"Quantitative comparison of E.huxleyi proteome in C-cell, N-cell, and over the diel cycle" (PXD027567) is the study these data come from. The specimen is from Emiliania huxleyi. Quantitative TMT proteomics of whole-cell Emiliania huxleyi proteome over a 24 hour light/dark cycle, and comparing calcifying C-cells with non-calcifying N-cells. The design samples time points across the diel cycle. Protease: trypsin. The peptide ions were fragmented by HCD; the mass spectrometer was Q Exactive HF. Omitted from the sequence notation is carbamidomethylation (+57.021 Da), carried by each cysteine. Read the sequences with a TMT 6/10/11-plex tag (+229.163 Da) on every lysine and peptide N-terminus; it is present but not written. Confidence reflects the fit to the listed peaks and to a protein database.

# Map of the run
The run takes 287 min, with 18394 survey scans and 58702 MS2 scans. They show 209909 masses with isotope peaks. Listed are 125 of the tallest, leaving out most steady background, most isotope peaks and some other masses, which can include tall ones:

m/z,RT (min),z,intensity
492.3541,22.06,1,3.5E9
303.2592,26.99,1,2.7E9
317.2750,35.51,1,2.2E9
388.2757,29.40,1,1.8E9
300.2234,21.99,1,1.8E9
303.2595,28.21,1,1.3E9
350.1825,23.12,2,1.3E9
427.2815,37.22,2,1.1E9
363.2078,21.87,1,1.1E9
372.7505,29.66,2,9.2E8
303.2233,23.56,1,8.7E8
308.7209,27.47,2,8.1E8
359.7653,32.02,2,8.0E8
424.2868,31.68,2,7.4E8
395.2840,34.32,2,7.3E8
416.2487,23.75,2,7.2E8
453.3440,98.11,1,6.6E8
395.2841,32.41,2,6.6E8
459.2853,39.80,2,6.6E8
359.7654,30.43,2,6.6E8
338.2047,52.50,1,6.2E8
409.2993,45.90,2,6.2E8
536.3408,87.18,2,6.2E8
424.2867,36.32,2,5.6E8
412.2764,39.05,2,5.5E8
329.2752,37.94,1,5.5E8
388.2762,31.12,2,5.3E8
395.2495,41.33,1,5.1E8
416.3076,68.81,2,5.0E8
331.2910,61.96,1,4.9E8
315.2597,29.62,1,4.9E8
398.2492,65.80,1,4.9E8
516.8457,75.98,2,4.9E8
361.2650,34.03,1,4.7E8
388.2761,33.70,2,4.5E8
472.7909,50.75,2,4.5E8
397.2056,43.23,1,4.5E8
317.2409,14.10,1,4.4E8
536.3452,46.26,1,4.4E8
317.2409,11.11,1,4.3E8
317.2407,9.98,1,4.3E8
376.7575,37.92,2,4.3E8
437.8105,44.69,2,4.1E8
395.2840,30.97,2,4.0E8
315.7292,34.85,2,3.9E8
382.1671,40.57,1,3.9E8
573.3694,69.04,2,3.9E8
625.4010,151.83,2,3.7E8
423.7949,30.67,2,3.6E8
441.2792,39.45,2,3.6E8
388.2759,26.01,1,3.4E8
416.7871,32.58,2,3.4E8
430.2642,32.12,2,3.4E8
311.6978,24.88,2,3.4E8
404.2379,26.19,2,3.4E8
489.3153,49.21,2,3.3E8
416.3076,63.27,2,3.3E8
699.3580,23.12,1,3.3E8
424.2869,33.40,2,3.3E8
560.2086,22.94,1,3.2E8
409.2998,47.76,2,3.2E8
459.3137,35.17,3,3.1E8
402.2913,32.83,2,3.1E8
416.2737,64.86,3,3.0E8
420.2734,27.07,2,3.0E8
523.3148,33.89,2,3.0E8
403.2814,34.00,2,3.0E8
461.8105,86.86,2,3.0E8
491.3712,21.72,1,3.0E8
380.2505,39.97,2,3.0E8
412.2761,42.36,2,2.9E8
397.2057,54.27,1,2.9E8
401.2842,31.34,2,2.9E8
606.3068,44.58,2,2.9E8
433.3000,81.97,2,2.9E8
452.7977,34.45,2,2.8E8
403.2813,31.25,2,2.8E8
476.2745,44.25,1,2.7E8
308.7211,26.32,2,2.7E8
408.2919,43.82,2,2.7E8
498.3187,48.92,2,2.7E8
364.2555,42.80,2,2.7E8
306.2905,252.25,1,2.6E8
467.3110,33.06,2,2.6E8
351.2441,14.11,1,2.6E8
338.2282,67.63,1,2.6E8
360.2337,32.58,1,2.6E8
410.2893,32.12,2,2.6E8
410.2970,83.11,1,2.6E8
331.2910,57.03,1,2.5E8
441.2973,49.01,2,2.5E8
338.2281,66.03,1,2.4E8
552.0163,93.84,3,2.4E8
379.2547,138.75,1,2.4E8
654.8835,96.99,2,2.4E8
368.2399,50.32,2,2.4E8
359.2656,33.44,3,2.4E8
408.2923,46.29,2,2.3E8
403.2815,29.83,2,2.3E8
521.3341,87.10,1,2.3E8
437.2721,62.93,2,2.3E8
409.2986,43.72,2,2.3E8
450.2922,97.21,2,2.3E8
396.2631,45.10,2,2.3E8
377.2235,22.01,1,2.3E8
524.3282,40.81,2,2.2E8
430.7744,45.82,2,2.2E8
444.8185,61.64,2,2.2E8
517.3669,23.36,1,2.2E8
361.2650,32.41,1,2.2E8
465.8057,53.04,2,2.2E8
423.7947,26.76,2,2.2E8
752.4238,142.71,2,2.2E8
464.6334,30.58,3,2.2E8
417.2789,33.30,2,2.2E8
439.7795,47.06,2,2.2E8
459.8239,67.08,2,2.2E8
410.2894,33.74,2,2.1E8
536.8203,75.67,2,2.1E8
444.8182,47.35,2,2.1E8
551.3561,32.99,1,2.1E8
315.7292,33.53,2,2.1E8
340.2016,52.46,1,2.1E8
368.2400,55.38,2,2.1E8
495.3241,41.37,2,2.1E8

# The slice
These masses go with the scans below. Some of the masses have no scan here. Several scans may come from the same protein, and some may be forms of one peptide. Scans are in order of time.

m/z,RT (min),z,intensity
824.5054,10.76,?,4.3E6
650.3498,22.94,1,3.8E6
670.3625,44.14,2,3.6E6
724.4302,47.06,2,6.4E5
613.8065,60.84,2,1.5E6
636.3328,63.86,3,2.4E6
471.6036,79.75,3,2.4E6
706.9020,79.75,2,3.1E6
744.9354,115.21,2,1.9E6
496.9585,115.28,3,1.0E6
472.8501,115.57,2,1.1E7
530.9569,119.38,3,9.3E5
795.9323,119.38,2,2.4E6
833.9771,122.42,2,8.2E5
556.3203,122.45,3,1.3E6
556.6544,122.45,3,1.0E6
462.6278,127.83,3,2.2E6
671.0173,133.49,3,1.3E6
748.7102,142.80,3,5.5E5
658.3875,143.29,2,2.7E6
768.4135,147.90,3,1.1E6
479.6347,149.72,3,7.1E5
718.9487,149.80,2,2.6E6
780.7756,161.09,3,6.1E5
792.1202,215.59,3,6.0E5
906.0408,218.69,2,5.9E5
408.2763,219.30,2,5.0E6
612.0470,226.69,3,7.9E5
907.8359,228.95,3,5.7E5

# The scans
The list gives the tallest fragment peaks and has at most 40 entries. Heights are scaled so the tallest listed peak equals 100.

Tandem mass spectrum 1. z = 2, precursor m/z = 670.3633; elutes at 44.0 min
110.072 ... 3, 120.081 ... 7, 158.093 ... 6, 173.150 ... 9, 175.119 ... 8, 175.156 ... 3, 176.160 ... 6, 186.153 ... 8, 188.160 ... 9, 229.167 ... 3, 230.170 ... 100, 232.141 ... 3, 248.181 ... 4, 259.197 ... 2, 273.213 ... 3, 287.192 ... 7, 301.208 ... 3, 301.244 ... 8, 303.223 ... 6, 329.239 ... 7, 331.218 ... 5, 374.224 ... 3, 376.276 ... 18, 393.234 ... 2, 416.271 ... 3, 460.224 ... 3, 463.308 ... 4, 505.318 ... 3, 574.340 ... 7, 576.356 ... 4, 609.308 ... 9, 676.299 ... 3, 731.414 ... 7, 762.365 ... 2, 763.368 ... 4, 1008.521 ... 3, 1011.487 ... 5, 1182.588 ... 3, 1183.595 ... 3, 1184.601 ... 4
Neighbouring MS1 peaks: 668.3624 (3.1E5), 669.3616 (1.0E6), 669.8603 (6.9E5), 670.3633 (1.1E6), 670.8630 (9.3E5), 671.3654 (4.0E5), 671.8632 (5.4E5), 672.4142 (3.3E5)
Peak assignments: imm. F at 120.081, y(1)-NH3 at 158.093, y(1) at 175.119, cleaved tag at 230.170, y(2) at 232.141, a(1) at 301.244, b(1) at 329.239, b(2) at 416.271, b(4) at 574.340, y(10) at 1011.487
Potential peptides:
1. VSGTFQTASGR (99%)

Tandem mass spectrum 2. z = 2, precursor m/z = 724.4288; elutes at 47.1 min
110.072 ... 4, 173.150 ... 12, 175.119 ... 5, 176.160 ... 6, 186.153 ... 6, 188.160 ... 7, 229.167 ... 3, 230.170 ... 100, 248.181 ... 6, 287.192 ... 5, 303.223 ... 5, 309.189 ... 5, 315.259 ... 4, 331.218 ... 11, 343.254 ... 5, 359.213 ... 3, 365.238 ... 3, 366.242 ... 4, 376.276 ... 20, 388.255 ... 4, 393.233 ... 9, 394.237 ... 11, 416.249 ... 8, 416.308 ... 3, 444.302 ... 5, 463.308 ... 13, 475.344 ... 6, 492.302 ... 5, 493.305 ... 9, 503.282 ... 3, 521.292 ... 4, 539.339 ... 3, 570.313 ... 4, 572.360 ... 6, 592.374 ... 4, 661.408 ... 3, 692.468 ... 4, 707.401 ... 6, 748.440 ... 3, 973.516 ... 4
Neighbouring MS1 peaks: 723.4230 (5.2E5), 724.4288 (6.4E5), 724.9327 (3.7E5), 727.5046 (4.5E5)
Peak assignments: cleaved tag at 230.170, a(1) at 303.223, b(1) at 331.218, y(1) at 376.276, a(2) at 416.308, b(2) at 444.302, y(2) at 475.344, b(3) at 572.360, y(4) at 661.408, y(5) at 748.440, b(7) at 973.516
Potential peptides:
1. TLQQSGEVK (95%)

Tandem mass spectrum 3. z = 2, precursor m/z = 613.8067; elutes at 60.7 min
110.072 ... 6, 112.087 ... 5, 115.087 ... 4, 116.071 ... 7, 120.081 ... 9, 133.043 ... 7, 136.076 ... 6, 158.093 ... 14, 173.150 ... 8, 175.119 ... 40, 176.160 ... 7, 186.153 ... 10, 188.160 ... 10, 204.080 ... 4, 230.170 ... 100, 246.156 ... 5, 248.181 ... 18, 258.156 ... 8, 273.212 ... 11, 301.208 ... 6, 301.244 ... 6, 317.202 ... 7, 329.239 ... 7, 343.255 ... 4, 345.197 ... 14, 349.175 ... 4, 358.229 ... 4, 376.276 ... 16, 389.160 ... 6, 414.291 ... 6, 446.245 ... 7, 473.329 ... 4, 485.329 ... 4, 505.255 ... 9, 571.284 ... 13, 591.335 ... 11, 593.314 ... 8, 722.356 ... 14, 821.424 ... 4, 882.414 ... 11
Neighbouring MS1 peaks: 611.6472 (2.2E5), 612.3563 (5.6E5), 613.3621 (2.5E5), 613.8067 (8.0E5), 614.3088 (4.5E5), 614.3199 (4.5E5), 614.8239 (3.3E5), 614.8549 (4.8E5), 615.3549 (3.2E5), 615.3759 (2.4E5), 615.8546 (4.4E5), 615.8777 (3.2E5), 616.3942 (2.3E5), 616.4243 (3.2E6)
Peak assignments: imm. R-NH3 at 112.087, imm. F at 120.081, imm. C(cam) at 133.043, y(1)-NH3 at 158.093, y(1) at 175.119, cleaved tag at 230.170, y(2) at 246.156, a(1) at 317.202, b(1) at 345.197, y(3)-NH3 at 389.160, b(2) at 446.245, y(4) at 505.255, b(3) at 593.314, b(4) at 722.356, b(5) at 821.424, y(7) at 882.414
Potential peptides:
1. DTFEVCAR (99%)

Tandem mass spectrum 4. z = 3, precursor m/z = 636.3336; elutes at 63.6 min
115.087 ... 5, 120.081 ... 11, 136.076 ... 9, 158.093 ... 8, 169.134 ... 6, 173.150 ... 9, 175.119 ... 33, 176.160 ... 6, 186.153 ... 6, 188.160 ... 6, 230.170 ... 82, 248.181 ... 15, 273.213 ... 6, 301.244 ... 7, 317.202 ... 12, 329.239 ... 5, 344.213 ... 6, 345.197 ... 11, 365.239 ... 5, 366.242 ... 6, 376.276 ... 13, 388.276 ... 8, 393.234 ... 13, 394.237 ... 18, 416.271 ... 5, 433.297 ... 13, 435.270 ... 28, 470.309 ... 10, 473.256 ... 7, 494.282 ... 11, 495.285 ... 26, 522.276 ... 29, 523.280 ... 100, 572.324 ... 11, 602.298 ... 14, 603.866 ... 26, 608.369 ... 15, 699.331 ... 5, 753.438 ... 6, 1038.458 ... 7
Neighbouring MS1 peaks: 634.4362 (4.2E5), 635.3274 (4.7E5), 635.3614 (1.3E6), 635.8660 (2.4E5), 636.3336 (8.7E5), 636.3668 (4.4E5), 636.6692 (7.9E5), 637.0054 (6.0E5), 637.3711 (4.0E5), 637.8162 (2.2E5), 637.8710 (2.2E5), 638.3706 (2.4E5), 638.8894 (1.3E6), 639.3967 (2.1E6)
Peak assignments: imm. F at 120.081, y(1)-NH3 at 158.093, y(1) at 175.119, cleaved tag at 230.170, a(1) at 317.202, b(1) at 345.197, y(8)++ at 435.270, y(4) at 470.309, b(2) at 473.256, b(3) at 602.298, y(7)-NH3 at 753.438, b(7) at 1038.458
Potential peptides:
1. DQEFSSDVGSRPVVR (90%)

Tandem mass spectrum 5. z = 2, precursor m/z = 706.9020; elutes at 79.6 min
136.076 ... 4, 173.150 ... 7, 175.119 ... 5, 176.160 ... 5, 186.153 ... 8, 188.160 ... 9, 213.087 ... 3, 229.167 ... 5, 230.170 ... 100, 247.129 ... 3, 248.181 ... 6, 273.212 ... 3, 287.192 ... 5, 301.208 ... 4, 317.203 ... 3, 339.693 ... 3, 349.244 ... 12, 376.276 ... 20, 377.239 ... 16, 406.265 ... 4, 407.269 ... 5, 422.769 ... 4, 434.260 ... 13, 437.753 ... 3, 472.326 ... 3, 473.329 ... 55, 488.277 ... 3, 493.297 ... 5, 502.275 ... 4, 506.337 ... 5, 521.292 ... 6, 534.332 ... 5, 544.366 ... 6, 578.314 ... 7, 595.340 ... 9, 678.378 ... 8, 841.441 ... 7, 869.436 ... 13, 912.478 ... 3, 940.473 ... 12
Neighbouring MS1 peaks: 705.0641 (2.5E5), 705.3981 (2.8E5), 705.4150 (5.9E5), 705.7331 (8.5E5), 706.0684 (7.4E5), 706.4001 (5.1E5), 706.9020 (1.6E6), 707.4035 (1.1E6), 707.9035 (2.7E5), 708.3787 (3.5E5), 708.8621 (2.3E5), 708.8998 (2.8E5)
Peak assignments: imm. Y at 136.076, cleaved tag at 230.170, a(1) at 349.244, y(1) at 376.276, b(1) at 377.239, a(2) at 406.265, b(2) at 434.260, y(2) at 473.329, a(3) at 493.297, b(3) at 521.292, y(3) at 544.366, b(4) at 578.314, a(6) at 841.441, b(6) at 869.436, a(7) at 912.478, b(7) at 940.473
Potential peptides:
1. FGSGQYAPK (99%)

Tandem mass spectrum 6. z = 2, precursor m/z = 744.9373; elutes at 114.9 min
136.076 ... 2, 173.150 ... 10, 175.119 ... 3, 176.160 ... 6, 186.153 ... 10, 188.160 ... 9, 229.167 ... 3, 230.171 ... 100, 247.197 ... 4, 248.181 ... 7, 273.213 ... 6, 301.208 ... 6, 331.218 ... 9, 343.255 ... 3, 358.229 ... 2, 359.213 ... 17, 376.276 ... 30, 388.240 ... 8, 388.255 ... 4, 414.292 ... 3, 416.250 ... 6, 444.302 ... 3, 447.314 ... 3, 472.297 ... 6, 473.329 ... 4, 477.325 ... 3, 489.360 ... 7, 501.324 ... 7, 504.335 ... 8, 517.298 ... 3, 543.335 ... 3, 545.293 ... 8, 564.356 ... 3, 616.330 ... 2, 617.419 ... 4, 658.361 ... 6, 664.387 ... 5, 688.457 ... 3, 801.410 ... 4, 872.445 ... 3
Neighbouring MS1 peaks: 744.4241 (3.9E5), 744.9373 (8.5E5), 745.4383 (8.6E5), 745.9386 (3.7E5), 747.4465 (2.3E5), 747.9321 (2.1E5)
Peak assignments: cleaved tag at 230.171, y(1) at 376.276, a(1) at 388.255, b(1) at 416.250, y(2) at 447.314, y(3) at 504.335, a(2) at 517.298, b(2) at 545.293, b(3) at 616.330, y(4) at 617.419, y(5) at 688.457, b(5) at 801.410, b(6) at 872.445
Potential peptides:
1. WEAGQALGAK (99%)

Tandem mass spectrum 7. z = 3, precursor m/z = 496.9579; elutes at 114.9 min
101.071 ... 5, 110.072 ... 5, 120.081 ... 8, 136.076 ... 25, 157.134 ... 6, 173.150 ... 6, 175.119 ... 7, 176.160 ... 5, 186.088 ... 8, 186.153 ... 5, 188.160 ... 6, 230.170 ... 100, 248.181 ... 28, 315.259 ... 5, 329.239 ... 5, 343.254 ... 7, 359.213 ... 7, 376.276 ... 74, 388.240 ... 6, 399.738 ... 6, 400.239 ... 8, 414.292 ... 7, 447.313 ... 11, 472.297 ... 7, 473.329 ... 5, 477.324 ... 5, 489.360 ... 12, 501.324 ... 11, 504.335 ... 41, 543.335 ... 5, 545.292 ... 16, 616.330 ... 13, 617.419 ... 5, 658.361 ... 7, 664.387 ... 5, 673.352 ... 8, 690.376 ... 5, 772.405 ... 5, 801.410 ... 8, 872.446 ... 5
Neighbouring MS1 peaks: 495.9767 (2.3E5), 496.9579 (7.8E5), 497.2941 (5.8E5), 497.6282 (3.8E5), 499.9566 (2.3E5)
The same neutral mass as scan 6, at another charge and at about the same time. The peaks in common include scan 6's b(2), b(3), b(5), b(6), y(1), y(2), y(3) and y(4).
Peak assignments: imm. Q at 101.071, cleaved tag at 230.170, y(1) at 376.276, y(2) at 447.313, y(3) at 504.335, b(2) at 545.292, b(3) at 616.330, y(4) at 617.419, b(4) at 673.352, b(5) at 801.410, b(6) at 872.446
Potential peptides:
1. WEAGQALGAK (99%)

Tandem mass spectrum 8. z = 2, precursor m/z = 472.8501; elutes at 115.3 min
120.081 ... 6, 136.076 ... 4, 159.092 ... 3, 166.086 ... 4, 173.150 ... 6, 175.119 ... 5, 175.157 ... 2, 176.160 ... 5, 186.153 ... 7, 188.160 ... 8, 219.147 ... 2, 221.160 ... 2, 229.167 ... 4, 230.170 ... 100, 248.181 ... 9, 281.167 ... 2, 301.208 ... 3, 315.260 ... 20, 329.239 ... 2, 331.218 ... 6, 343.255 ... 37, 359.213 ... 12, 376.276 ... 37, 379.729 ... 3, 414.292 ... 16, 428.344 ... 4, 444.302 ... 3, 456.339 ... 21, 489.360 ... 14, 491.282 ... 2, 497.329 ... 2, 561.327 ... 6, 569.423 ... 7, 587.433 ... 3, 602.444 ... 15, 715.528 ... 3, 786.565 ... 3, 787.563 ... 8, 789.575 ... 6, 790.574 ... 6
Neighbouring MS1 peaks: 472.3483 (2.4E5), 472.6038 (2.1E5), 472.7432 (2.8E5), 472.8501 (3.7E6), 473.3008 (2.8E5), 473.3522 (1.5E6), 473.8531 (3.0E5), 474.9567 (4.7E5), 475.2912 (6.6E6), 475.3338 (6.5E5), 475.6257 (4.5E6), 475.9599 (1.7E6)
Peak assignments: nothing assigned
Potential peptides: not identified

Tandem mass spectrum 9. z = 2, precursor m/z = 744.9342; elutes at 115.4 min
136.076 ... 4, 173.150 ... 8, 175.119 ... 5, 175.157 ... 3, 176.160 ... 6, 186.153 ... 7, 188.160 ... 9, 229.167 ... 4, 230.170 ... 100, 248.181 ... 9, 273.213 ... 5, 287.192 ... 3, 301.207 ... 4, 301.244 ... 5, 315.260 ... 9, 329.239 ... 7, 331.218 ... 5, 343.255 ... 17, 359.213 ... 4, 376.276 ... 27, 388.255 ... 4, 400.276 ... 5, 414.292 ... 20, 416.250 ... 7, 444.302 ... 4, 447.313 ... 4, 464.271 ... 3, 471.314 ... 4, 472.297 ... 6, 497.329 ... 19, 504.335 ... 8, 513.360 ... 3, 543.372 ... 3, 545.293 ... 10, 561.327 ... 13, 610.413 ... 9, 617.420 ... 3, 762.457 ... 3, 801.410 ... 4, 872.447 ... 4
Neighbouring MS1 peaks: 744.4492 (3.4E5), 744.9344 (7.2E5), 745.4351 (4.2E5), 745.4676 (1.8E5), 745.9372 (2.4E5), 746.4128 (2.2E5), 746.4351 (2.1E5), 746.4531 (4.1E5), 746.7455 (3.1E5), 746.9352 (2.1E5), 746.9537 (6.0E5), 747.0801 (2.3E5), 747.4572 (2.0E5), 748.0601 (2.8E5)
Same neutral mass as scan 7, at another charge and at about the same time. The peaks in common include scan 7's b(2), b(5), b(6), y(1), y(2), y(3) and y(4).
Peak assignments: cleaved tag at 230.170, y(1) at 376.276, a(1) at 388.255, b(1) at 416.250, y(2) at 447.313, y(3) at 504.335, b(2) at 545.293, y(4) at 617.420, b(5) at 801.410, b(6) at 872.447
Potential peptides:
1. WEAGQALGAK (99%)

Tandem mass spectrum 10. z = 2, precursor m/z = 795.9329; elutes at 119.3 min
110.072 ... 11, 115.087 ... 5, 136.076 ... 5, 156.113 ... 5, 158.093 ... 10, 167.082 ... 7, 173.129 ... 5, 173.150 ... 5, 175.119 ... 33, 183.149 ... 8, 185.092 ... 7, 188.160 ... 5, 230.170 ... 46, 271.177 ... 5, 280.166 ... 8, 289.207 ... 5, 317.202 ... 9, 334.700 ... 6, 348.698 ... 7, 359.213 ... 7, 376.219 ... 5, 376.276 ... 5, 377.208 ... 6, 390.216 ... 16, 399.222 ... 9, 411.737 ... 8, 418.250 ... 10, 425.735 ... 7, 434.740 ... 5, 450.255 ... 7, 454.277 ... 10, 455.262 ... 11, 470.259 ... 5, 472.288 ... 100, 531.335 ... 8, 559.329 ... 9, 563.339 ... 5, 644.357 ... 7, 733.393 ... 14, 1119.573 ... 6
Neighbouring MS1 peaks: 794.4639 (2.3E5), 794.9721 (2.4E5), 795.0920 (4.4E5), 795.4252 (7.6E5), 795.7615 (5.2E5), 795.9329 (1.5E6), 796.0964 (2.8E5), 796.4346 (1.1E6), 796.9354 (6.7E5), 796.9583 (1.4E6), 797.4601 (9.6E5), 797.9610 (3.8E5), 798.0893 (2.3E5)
Peak assignments: y(1)-NH3 at 158.093, int(PS-H2O) at 167.082, y(1) at 175.119, int(PS) at 185.092, cleaved tag at 230.170, y(2)-NH3 at 271.177, a(1) at 289.207, b(1) at 317.202, b(2) at 418.250, y(4)-H2O at 454.277, y(4)-NH3 at 455.262, y(4) at 472.288, b(3) at 531.335, b(5) at 733.393, b(9) at 1119.573
Potential peptides:
1. STLSDASLDPSLR (99%)

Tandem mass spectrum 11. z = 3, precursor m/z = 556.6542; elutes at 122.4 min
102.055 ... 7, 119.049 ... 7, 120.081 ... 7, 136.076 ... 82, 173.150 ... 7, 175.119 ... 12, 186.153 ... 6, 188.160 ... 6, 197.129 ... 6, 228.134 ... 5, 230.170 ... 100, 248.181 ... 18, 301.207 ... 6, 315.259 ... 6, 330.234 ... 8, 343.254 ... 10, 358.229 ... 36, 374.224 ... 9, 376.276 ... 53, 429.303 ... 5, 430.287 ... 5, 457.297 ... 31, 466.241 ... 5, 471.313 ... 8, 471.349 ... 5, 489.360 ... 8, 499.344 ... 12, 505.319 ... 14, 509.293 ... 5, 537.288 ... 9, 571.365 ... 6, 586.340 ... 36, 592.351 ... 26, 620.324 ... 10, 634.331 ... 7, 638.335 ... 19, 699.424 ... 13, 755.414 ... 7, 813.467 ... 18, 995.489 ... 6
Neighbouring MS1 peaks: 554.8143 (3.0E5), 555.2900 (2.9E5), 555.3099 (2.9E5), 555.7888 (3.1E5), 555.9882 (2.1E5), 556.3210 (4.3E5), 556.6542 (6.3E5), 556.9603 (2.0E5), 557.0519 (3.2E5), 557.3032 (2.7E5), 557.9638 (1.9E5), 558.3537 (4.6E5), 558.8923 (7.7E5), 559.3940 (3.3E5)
Peak assignments: imm. E at 102.055, imm. Y at 136.076, int(LN) at 228.134, cleaved tag at 230.170, a(1) at 330.234, b(1) at 358.229, y(1) at 376.276, a(2) at 429.303, b(2) at 457.297, y(2) at 505.319, b(3) at 586.340, y(3) at 592.351, b(4) at 699.424, y(4) at 755.414, b(5) at 813.467
Potential peptides:
1. QVELNVYSEK with an M+1 precursor (99%)

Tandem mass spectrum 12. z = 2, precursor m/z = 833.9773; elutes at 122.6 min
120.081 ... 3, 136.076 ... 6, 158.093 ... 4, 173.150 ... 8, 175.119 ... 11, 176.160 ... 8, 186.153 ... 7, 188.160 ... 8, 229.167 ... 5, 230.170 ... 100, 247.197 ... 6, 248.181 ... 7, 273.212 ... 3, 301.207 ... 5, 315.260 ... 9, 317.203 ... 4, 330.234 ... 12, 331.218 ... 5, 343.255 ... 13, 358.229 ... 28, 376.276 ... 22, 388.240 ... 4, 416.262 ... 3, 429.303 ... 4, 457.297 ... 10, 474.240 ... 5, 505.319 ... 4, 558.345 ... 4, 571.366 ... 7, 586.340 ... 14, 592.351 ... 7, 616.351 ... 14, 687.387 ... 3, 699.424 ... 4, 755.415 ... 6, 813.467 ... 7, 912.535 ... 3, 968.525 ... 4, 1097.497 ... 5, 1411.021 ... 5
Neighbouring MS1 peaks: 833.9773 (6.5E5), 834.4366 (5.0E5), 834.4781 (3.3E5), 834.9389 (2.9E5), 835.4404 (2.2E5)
Peak assignments: imm. Y at 136.076, cleaved tag at 230.170, a(1) at 330.234, b(1) at 358.229, y(1) at 376.276, a(2) at 429.303, b(2) at 457.297, y(2) at 505.319, a(3) at 558.345, b(3) at 586.340, y(3) at 592.351, b(4) at 699.424, y(4) at 755.415, b(5) at 813.467, b(6) at 912.535, y(6) at 968.525
Potential peptides:
1. QVELNVYSEK (99%)

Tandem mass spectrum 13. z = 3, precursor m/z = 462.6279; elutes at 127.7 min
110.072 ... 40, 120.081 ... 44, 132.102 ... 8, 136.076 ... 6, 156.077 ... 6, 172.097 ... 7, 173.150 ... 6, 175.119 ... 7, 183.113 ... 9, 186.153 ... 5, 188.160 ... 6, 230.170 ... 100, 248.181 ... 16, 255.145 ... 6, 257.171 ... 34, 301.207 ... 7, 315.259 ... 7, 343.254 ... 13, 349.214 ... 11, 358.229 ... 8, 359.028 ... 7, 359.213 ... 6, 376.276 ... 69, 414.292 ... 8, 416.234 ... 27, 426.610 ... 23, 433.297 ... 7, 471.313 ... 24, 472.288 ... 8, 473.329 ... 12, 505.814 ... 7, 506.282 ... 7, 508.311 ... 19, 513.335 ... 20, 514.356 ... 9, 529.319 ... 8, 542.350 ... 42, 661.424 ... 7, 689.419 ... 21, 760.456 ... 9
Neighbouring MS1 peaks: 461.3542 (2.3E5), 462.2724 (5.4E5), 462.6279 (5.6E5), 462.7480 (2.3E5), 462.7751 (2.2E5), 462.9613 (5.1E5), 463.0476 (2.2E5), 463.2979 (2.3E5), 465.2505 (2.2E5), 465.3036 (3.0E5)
Peak assignments: imm. H at 110.072, imm. F at 120.081, cleaved tag at 230.170, y(2)++ at 257.171, a(1) at 315.259, b(1) at 343.254, y(1) at 376.276, b(2) at 414.292, b(3) at 471.313, y(2) at 513.335, a(4) at 514.356, b(4) at 542.350, a(5) at 661.424, b(5) at 689.419, b(6) at 760.456
Potential peptides:
1. LAGAFALHK (98%)

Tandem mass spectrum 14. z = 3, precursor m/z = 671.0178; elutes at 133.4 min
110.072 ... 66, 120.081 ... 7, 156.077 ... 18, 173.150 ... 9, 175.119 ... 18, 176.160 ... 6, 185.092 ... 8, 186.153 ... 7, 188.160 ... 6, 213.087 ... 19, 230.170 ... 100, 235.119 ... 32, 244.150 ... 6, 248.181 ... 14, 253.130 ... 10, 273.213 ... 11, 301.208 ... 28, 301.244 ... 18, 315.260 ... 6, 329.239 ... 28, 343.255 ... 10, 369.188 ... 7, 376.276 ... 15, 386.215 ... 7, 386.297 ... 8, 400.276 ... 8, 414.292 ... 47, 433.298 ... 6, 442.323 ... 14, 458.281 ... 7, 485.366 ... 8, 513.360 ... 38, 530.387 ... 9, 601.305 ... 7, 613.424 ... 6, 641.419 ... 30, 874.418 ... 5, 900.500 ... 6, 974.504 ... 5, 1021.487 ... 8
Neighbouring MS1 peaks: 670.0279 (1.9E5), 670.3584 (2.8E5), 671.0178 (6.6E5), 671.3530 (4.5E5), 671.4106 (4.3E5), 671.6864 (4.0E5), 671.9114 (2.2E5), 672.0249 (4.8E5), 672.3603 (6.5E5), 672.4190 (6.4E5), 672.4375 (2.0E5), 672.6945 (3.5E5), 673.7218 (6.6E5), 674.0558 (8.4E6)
Peak assignments: imm. H at 110.072, imm. F at 120.081, y(1) at 175.119, int(PD-CO) at 185.092, int(PD) at 213.087, cleaved tag at 230.170, int(HP) at 235.119, a(1) at 273.213, b(1) at 301.208, y(3)-NH3 at 369.188, y(3) at 386.215, a(2) at 386.297, b(2) at 414.292, a(3) at 485.366, b(3) at 513.360, y(5) at 601.305, a(4) at 613.424, b(4) at 641.419, y(7) at 874.418, y(8) at 1021.487
Potential peptides:
1. ALVQHPDFSWTNPNR (99%)

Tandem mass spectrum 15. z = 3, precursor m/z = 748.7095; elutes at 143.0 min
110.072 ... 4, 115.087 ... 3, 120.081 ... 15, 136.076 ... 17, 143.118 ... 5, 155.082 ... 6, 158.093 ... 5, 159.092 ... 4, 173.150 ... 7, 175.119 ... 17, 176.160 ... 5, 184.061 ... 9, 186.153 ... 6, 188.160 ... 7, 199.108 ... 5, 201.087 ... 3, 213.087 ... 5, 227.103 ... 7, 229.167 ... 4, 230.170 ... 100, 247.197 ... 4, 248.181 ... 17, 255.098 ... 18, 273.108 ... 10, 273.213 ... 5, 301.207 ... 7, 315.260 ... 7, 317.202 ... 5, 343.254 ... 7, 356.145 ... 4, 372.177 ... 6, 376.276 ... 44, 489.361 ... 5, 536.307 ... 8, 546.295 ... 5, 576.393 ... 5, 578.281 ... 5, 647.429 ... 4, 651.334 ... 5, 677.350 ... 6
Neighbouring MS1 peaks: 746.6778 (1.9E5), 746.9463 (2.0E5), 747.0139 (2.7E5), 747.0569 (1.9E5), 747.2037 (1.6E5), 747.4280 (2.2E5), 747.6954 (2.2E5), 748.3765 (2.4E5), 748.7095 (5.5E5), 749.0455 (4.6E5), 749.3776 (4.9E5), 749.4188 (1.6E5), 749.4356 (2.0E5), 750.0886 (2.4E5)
Peak assignments: imm. F at 120.081, imm. Y at 136.076, y(1)-NH3 at 158.093, y(1) at 175.119, cleaved tag at 230.170, a(1) at 315.260, b(1) at 343.254, b(8)++ at 651.334
Potential peptides:
1. ITYYYDRPDVM[Oxidation]ATFSR with an M+1 precursor (30%)

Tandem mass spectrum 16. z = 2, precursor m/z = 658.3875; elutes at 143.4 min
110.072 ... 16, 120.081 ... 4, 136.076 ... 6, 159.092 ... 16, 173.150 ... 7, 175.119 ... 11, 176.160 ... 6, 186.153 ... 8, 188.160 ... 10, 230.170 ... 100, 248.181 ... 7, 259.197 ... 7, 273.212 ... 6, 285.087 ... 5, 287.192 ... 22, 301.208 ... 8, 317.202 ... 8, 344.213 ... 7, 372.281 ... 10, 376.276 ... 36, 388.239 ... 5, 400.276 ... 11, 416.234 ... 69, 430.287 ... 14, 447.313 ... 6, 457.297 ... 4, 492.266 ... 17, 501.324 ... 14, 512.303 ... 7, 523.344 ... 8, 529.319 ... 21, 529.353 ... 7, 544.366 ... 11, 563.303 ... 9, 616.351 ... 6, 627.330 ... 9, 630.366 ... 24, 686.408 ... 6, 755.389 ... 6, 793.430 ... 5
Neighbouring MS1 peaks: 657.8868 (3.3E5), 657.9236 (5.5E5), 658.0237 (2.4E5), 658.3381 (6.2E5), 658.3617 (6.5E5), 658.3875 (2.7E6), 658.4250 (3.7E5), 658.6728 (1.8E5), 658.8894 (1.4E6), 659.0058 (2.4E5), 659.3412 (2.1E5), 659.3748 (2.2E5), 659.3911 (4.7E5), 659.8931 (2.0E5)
Peak assignments: imm. F at 120.081, imm. Y at 136.076, cleaved tag at 230.170, a(1) at 259.197, b(1) at 287.192, a(2) at 372.281, y(1) at 376.276, b(2) at 400.276, b(3) at 501.324, y(2) at 523.344, b(4) at 630.366, y(3) at 686.408, b(5) at 793.430
Potential peptides:
1. GLTEYFK (99%)

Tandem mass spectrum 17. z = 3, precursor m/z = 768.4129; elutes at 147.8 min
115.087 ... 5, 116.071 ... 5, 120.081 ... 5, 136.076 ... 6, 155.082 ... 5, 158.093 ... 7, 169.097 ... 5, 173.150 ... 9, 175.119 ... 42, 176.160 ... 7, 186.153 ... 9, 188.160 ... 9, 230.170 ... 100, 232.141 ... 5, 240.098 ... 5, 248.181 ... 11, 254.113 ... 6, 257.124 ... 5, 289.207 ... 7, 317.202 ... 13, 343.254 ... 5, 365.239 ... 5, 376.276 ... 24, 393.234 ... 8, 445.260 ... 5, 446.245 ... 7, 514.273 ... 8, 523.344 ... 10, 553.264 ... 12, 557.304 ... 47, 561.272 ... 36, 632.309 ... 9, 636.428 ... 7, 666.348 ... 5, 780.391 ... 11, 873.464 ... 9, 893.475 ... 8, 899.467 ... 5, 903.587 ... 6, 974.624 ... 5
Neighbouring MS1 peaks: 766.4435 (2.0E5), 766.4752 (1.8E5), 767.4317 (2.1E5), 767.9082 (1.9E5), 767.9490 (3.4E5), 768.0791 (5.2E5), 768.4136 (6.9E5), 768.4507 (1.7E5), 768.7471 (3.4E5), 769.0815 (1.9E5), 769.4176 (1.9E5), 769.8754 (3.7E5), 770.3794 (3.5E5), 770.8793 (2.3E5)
Peak assignments: nothing assigned
Potential peptides: unassigned

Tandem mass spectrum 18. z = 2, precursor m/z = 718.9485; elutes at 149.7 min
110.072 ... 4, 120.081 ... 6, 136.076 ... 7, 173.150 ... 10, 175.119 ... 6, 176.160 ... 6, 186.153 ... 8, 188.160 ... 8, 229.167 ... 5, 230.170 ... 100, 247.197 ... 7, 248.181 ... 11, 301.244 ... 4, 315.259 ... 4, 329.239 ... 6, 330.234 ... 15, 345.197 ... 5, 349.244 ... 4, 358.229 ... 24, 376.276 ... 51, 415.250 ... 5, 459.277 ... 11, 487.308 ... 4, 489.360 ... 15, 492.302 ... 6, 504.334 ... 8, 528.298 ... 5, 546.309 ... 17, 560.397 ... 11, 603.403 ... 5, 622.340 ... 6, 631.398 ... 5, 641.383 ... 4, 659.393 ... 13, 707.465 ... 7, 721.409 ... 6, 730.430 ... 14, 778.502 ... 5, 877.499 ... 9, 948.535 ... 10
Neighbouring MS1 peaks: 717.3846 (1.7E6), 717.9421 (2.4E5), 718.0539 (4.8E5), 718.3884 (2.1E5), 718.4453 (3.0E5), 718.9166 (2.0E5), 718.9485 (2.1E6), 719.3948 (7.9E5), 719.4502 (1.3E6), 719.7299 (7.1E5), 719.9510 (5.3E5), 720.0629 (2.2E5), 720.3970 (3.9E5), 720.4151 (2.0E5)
Peak assignments: imm. F at 120.081, cleaved tag at 230.170, a(1) at 330.234, b(1) at 358.229, y(1) at 376.276, b(2) at 459.277, y(2) at 489.360, b(3)-H2O at 528.298, b(3) at 546.309, y(3) at 560.397, a(4) at 631.398, b(4)-H2O at 641.383, b(4) at 659.393, y(4) at 707.465, b(5) at 730.430, y(5) at 778.502, b(6) at 877.499, b(7) at 948.535
Potential peptides:
1. QTSLAFAIK (99%)

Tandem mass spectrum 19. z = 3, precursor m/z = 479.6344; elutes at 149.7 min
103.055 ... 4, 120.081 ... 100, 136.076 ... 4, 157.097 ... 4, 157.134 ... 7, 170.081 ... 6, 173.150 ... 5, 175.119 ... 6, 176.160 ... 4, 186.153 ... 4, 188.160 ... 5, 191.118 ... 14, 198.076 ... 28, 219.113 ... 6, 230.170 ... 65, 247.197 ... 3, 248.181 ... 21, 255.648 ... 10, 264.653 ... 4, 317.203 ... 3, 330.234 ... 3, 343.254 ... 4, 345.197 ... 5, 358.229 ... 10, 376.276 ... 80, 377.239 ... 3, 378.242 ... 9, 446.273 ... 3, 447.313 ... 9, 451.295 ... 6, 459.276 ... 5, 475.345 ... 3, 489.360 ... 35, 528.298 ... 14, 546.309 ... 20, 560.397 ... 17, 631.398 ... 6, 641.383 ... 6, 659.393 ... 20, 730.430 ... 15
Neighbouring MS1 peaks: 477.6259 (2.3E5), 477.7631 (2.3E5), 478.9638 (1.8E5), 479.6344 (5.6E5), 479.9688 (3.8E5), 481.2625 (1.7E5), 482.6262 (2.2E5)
Same neutral mass as scan 18, in a different charge state and at about the same time. Shared peaks include scan 18's b(1), b(2), b(3), b(4), b(5), y(1), y(2) and y(3).
Peak assignments: imm. F at 120.081, int(AF-CO) at 191.118, int(AF) at 219.113, cleaved tag at 230.170, a(1) at 330.234, b(1) at 358.229, y(1) at 376.276, b(2) at 459.276, y(2) at 489.360, b(3)-H2O at 528.298, b(3) at 546.309, y(3) at 560.397, a(4) at 631.398, b(4)-H2O at 641.383, b(4) at 659.393, b(5) at 730.430
Potential peptides:
1. QTSLAFAIK (99%)

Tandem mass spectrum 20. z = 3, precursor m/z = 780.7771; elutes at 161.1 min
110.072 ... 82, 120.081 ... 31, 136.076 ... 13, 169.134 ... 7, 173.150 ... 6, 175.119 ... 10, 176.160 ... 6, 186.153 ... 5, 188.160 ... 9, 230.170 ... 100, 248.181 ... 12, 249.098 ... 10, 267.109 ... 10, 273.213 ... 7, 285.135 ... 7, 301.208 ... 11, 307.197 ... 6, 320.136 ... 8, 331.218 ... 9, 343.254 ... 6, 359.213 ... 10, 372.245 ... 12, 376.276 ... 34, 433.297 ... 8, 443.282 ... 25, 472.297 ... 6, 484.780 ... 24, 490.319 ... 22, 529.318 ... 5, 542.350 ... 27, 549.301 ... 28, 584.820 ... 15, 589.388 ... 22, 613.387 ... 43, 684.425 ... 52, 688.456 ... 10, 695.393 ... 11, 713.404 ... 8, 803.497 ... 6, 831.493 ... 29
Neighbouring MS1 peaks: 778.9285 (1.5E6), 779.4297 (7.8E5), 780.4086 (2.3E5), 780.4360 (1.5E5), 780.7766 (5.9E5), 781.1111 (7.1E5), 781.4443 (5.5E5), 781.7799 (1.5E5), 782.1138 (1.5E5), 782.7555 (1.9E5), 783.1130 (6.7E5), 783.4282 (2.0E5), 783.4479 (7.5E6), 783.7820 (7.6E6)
Peak assignments: imm. H at 110.072, imm. F at 120.081, cleaved tag at 230.170, int(HE-H2O) at 249.098, int(HE) at 267.109, a(1) at 273.213, int(FH) at 285.135, b(1) at 301.208, b(2) at 372.245, y(1) at 376.276, b(3) at 443.282, b(8)++ at 484.780, y(2) at 490.319, b(4) at 542.350, b(9)++ at 549.301, b(10)++ at 584.820, y(3) at 589.388, b(5) at 613.387, b(6) at 684.425, y(4) at 688.456, a(7) at 803.497, b(7) at 831.493
Potential peptides:
1. AAAVAAFHEAAGGDALVVNK (99%)

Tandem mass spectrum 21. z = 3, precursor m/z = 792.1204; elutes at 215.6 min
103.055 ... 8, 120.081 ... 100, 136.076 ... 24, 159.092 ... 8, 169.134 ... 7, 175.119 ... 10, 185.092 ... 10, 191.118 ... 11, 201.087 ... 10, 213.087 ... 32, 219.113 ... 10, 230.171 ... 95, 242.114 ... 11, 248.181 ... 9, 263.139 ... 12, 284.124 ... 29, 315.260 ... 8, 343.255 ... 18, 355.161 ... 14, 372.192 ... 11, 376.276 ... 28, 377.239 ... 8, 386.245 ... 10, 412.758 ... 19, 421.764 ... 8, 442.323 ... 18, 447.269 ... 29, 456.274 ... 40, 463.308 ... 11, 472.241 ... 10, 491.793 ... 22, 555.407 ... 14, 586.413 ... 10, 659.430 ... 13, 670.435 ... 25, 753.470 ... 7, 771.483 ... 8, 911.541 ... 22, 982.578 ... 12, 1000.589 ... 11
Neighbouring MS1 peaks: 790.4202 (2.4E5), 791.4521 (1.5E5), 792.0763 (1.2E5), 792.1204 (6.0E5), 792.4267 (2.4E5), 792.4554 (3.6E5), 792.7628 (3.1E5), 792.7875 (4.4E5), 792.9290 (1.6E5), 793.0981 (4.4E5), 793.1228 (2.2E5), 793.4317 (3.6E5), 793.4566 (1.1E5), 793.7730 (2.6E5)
Peak assignments: imm. F at 120.081, cleaved tag at 230.171, int(PDA) at 284.124, a(1) at 315.260, b(1) at 343.255, int(PDAA) at 355.161, b(2) at 442.323, y(5) at 472.241, b(3) at 555.407, b(4) at 670.435, b(5)-H2O at 753.470, b(5) at 771.483, b(7)-H2O at 911.541, b(8)-H2O at 982.578, b(8) at 1000.589
Potential peptides:
1. LVLDTASAFAAAGGAKPDAAV (90%)

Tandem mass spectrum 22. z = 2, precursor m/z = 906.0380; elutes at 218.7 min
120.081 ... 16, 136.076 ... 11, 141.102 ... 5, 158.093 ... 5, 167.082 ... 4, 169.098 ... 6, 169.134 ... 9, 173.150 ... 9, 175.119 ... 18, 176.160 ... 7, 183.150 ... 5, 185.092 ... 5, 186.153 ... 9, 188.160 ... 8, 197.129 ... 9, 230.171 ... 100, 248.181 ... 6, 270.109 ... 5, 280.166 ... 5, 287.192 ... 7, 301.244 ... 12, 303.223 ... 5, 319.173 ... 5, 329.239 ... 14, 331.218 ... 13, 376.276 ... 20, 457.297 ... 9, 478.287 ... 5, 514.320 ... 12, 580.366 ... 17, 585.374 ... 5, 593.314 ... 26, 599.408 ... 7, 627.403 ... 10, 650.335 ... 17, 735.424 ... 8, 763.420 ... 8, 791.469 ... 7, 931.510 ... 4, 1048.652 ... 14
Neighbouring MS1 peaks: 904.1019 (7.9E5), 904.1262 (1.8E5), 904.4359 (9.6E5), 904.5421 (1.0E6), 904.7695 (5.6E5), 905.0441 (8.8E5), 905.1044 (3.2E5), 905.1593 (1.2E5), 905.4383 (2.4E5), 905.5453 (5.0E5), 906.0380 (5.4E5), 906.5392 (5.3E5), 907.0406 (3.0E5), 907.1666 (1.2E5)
Peak assignments: imm. F at 120.081, y(1)-NH3 at 158.093, y(1) at 175.119, cleaved tag at 230.171, a(1) at 303.223, b(1) at 331.218, b(2) at 478.287, y(5) at 585.374, b(3) at 593.314, b(4) at 650.335, a(5) at 735.424, b(5) at 763.420, b(7) at 931.510, y(10) at 1048.652
Potential peptides:
1. TFDGLPAPVVPSILR (99%)

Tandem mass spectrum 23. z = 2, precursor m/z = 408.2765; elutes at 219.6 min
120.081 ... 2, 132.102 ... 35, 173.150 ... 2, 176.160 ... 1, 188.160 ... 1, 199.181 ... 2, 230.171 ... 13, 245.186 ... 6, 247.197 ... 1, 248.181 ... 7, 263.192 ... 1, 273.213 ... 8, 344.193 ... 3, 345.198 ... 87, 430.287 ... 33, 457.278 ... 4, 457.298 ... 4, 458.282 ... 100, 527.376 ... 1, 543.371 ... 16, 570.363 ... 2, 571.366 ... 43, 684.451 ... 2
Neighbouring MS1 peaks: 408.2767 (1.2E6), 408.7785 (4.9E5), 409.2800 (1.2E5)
Peak assignments: nothing assigned
Potential peptides: no peptide assigned

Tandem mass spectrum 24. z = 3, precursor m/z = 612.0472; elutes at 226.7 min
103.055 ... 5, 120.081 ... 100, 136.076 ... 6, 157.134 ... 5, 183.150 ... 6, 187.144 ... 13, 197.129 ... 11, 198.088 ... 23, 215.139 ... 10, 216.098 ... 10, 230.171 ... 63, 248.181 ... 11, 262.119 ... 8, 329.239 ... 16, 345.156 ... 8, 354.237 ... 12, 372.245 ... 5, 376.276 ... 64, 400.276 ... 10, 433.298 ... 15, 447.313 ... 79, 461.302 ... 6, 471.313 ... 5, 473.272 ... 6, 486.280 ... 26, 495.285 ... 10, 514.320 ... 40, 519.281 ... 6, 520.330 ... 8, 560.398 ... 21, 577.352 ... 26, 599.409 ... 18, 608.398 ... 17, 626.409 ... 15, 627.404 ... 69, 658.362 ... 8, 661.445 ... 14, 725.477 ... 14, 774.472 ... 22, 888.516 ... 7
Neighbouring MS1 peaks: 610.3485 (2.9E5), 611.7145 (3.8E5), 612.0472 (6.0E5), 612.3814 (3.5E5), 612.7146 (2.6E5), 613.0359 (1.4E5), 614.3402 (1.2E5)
Peak assignments: imm. F at 120.081, int(LT-CO) at 187.144, int(LT-H2O) at 197.129, int(NT-H2O) at 198.088, int(LT) at 215.139, int(NT) at 216.098, cleaved tag at 230.171, int(FN) at 262.119, y(1) at 376.276, b(2) at 400.276, y(2) at 447.313, b(3) at 514.320, y(3) at 560.398, a(4) at 599.409, b(4) at 627.404, y(4) at 661.445, b(5) at 774.472, b(6) at 888.516
Potential peptides:
1. GLNIFNTALTLAK (99%)

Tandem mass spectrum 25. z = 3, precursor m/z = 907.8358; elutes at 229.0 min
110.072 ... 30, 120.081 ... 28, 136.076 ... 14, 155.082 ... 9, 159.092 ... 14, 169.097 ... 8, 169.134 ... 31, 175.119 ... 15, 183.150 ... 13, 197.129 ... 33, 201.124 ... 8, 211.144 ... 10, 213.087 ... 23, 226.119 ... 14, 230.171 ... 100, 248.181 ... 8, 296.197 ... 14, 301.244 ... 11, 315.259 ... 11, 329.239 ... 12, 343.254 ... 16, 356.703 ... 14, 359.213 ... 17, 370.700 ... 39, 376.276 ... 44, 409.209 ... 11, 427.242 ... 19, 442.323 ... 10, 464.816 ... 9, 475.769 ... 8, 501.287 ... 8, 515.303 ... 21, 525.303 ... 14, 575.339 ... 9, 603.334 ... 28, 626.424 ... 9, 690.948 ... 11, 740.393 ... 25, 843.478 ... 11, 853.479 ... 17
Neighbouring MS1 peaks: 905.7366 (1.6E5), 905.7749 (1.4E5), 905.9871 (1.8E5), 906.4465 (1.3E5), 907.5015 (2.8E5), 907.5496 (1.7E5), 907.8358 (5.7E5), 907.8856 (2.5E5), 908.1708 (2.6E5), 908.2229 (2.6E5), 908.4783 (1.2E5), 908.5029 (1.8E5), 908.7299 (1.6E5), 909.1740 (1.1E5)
Peak assignments: imm. H at 110.072, imm. F at 120.081, y(1) at 175.119, cleaved tag at 230.171, int(PVV) at 296.197, b(1) at 359.213, b(4)++ at 370.700, b(5)++ at 427.242, b(6)++ at 475.769, b(7)++ at 525.303, a(3) at 575.339, b(3) at 603.334, b(4) at 740.393, b(5) at 853.479
Potential peptides:
1. EPFHIPVVVGLLDAESGAEVVASR with an M+1 precursor (90%)

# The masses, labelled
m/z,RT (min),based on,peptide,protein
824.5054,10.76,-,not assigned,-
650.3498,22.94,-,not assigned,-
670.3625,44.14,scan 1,VSGTFQTASGR,MAP1
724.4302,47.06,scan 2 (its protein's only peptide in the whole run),TLQQSGEVK,Uncharacterized protein (R1FB52) (rests on one peptide)
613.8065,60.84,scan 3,DTFEVCAR,MAP1
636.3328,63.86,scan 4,DQEFSSDVGSRPVVR,MAP1
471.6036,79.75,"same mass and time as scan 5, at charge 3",FGSGQYAPK,J domain-containing protein (R1CTZ7)
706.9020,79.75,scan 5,FGSGQYAPK,J domain-containing protein (R1CTZ7)
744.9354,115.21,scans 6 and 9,WEAGQALGAK,MAP1
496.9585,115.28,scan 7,WEAGQALGAK,MAP1
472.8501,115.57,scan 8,not assigned,-
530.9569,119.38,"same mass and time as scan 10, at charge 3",STLSDASLDPSLR,MAP1
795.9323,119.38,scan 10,STLSDASLDPSLR,MAP1
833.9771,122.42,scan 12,QVELNVYSEK,MAP1
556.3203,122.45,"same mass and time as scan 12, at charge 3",QVELNVYSEK,MAP1
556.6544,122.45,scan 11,QVELNVYSEK with an M+1 precursor,MAP1
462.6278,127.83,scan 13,LAGAFALHK,MAP1
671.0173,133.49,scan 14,ALVQHPDFSWTNPNR,MAP1
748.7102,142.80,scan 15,ITYYYDRPDVM[Oxidation]ATFSR with an M+1 precursor (only a guess),"MAP1, if the peptide is right"
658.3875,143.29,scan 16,GLTEYFK,MAP1
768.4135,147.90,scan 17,not assigned,-
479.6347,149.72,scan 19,QTSLAFAIK,J domain-containing protein (R1CTZ7)
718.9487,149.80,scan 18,QTSLAFAIK,J domain-containing protein (R1CTZ7)
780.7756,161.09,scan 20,AAAVAAFHEAAGGDALVVNK,MAP1
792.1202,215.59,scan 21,LVLDTASAFAAAGGAKPDAAV,MAP1
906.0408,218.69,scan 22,TFDGLPAPVVPSILR,MAP1
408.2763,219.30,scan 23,not assigned,-
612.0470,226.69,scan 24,GLNIFNTALTLAK,MAP1
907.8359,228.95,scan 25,EPFHIPVVVGLLDAESGAEVVASR with an M+1 precursor,MAP1

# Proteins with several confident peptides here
- Scans 1, 3, 4, 6, 7, 9, 10, 11, 12, 13, 14, 16, 20, 21, 22, 24 and 25: 14 peptides of Membrane aminopeptidase I (MAP1, R1DFB5). These scans cover residues 84-104, 154-166, 214-228, 290-296, 366-389, 401-415, 453-483, 495-507, 637-656, 675-689, 733-741 and 767-774 of its 777 residues. Scan 15 may belong here too.
- Scans 5, 18 and 19: 2 peptides of J domain-containing protein (EMIHUDRAFT_237054, R1CTZ7). These scans cover residues 56-64 and 124-132 of its 208 residues.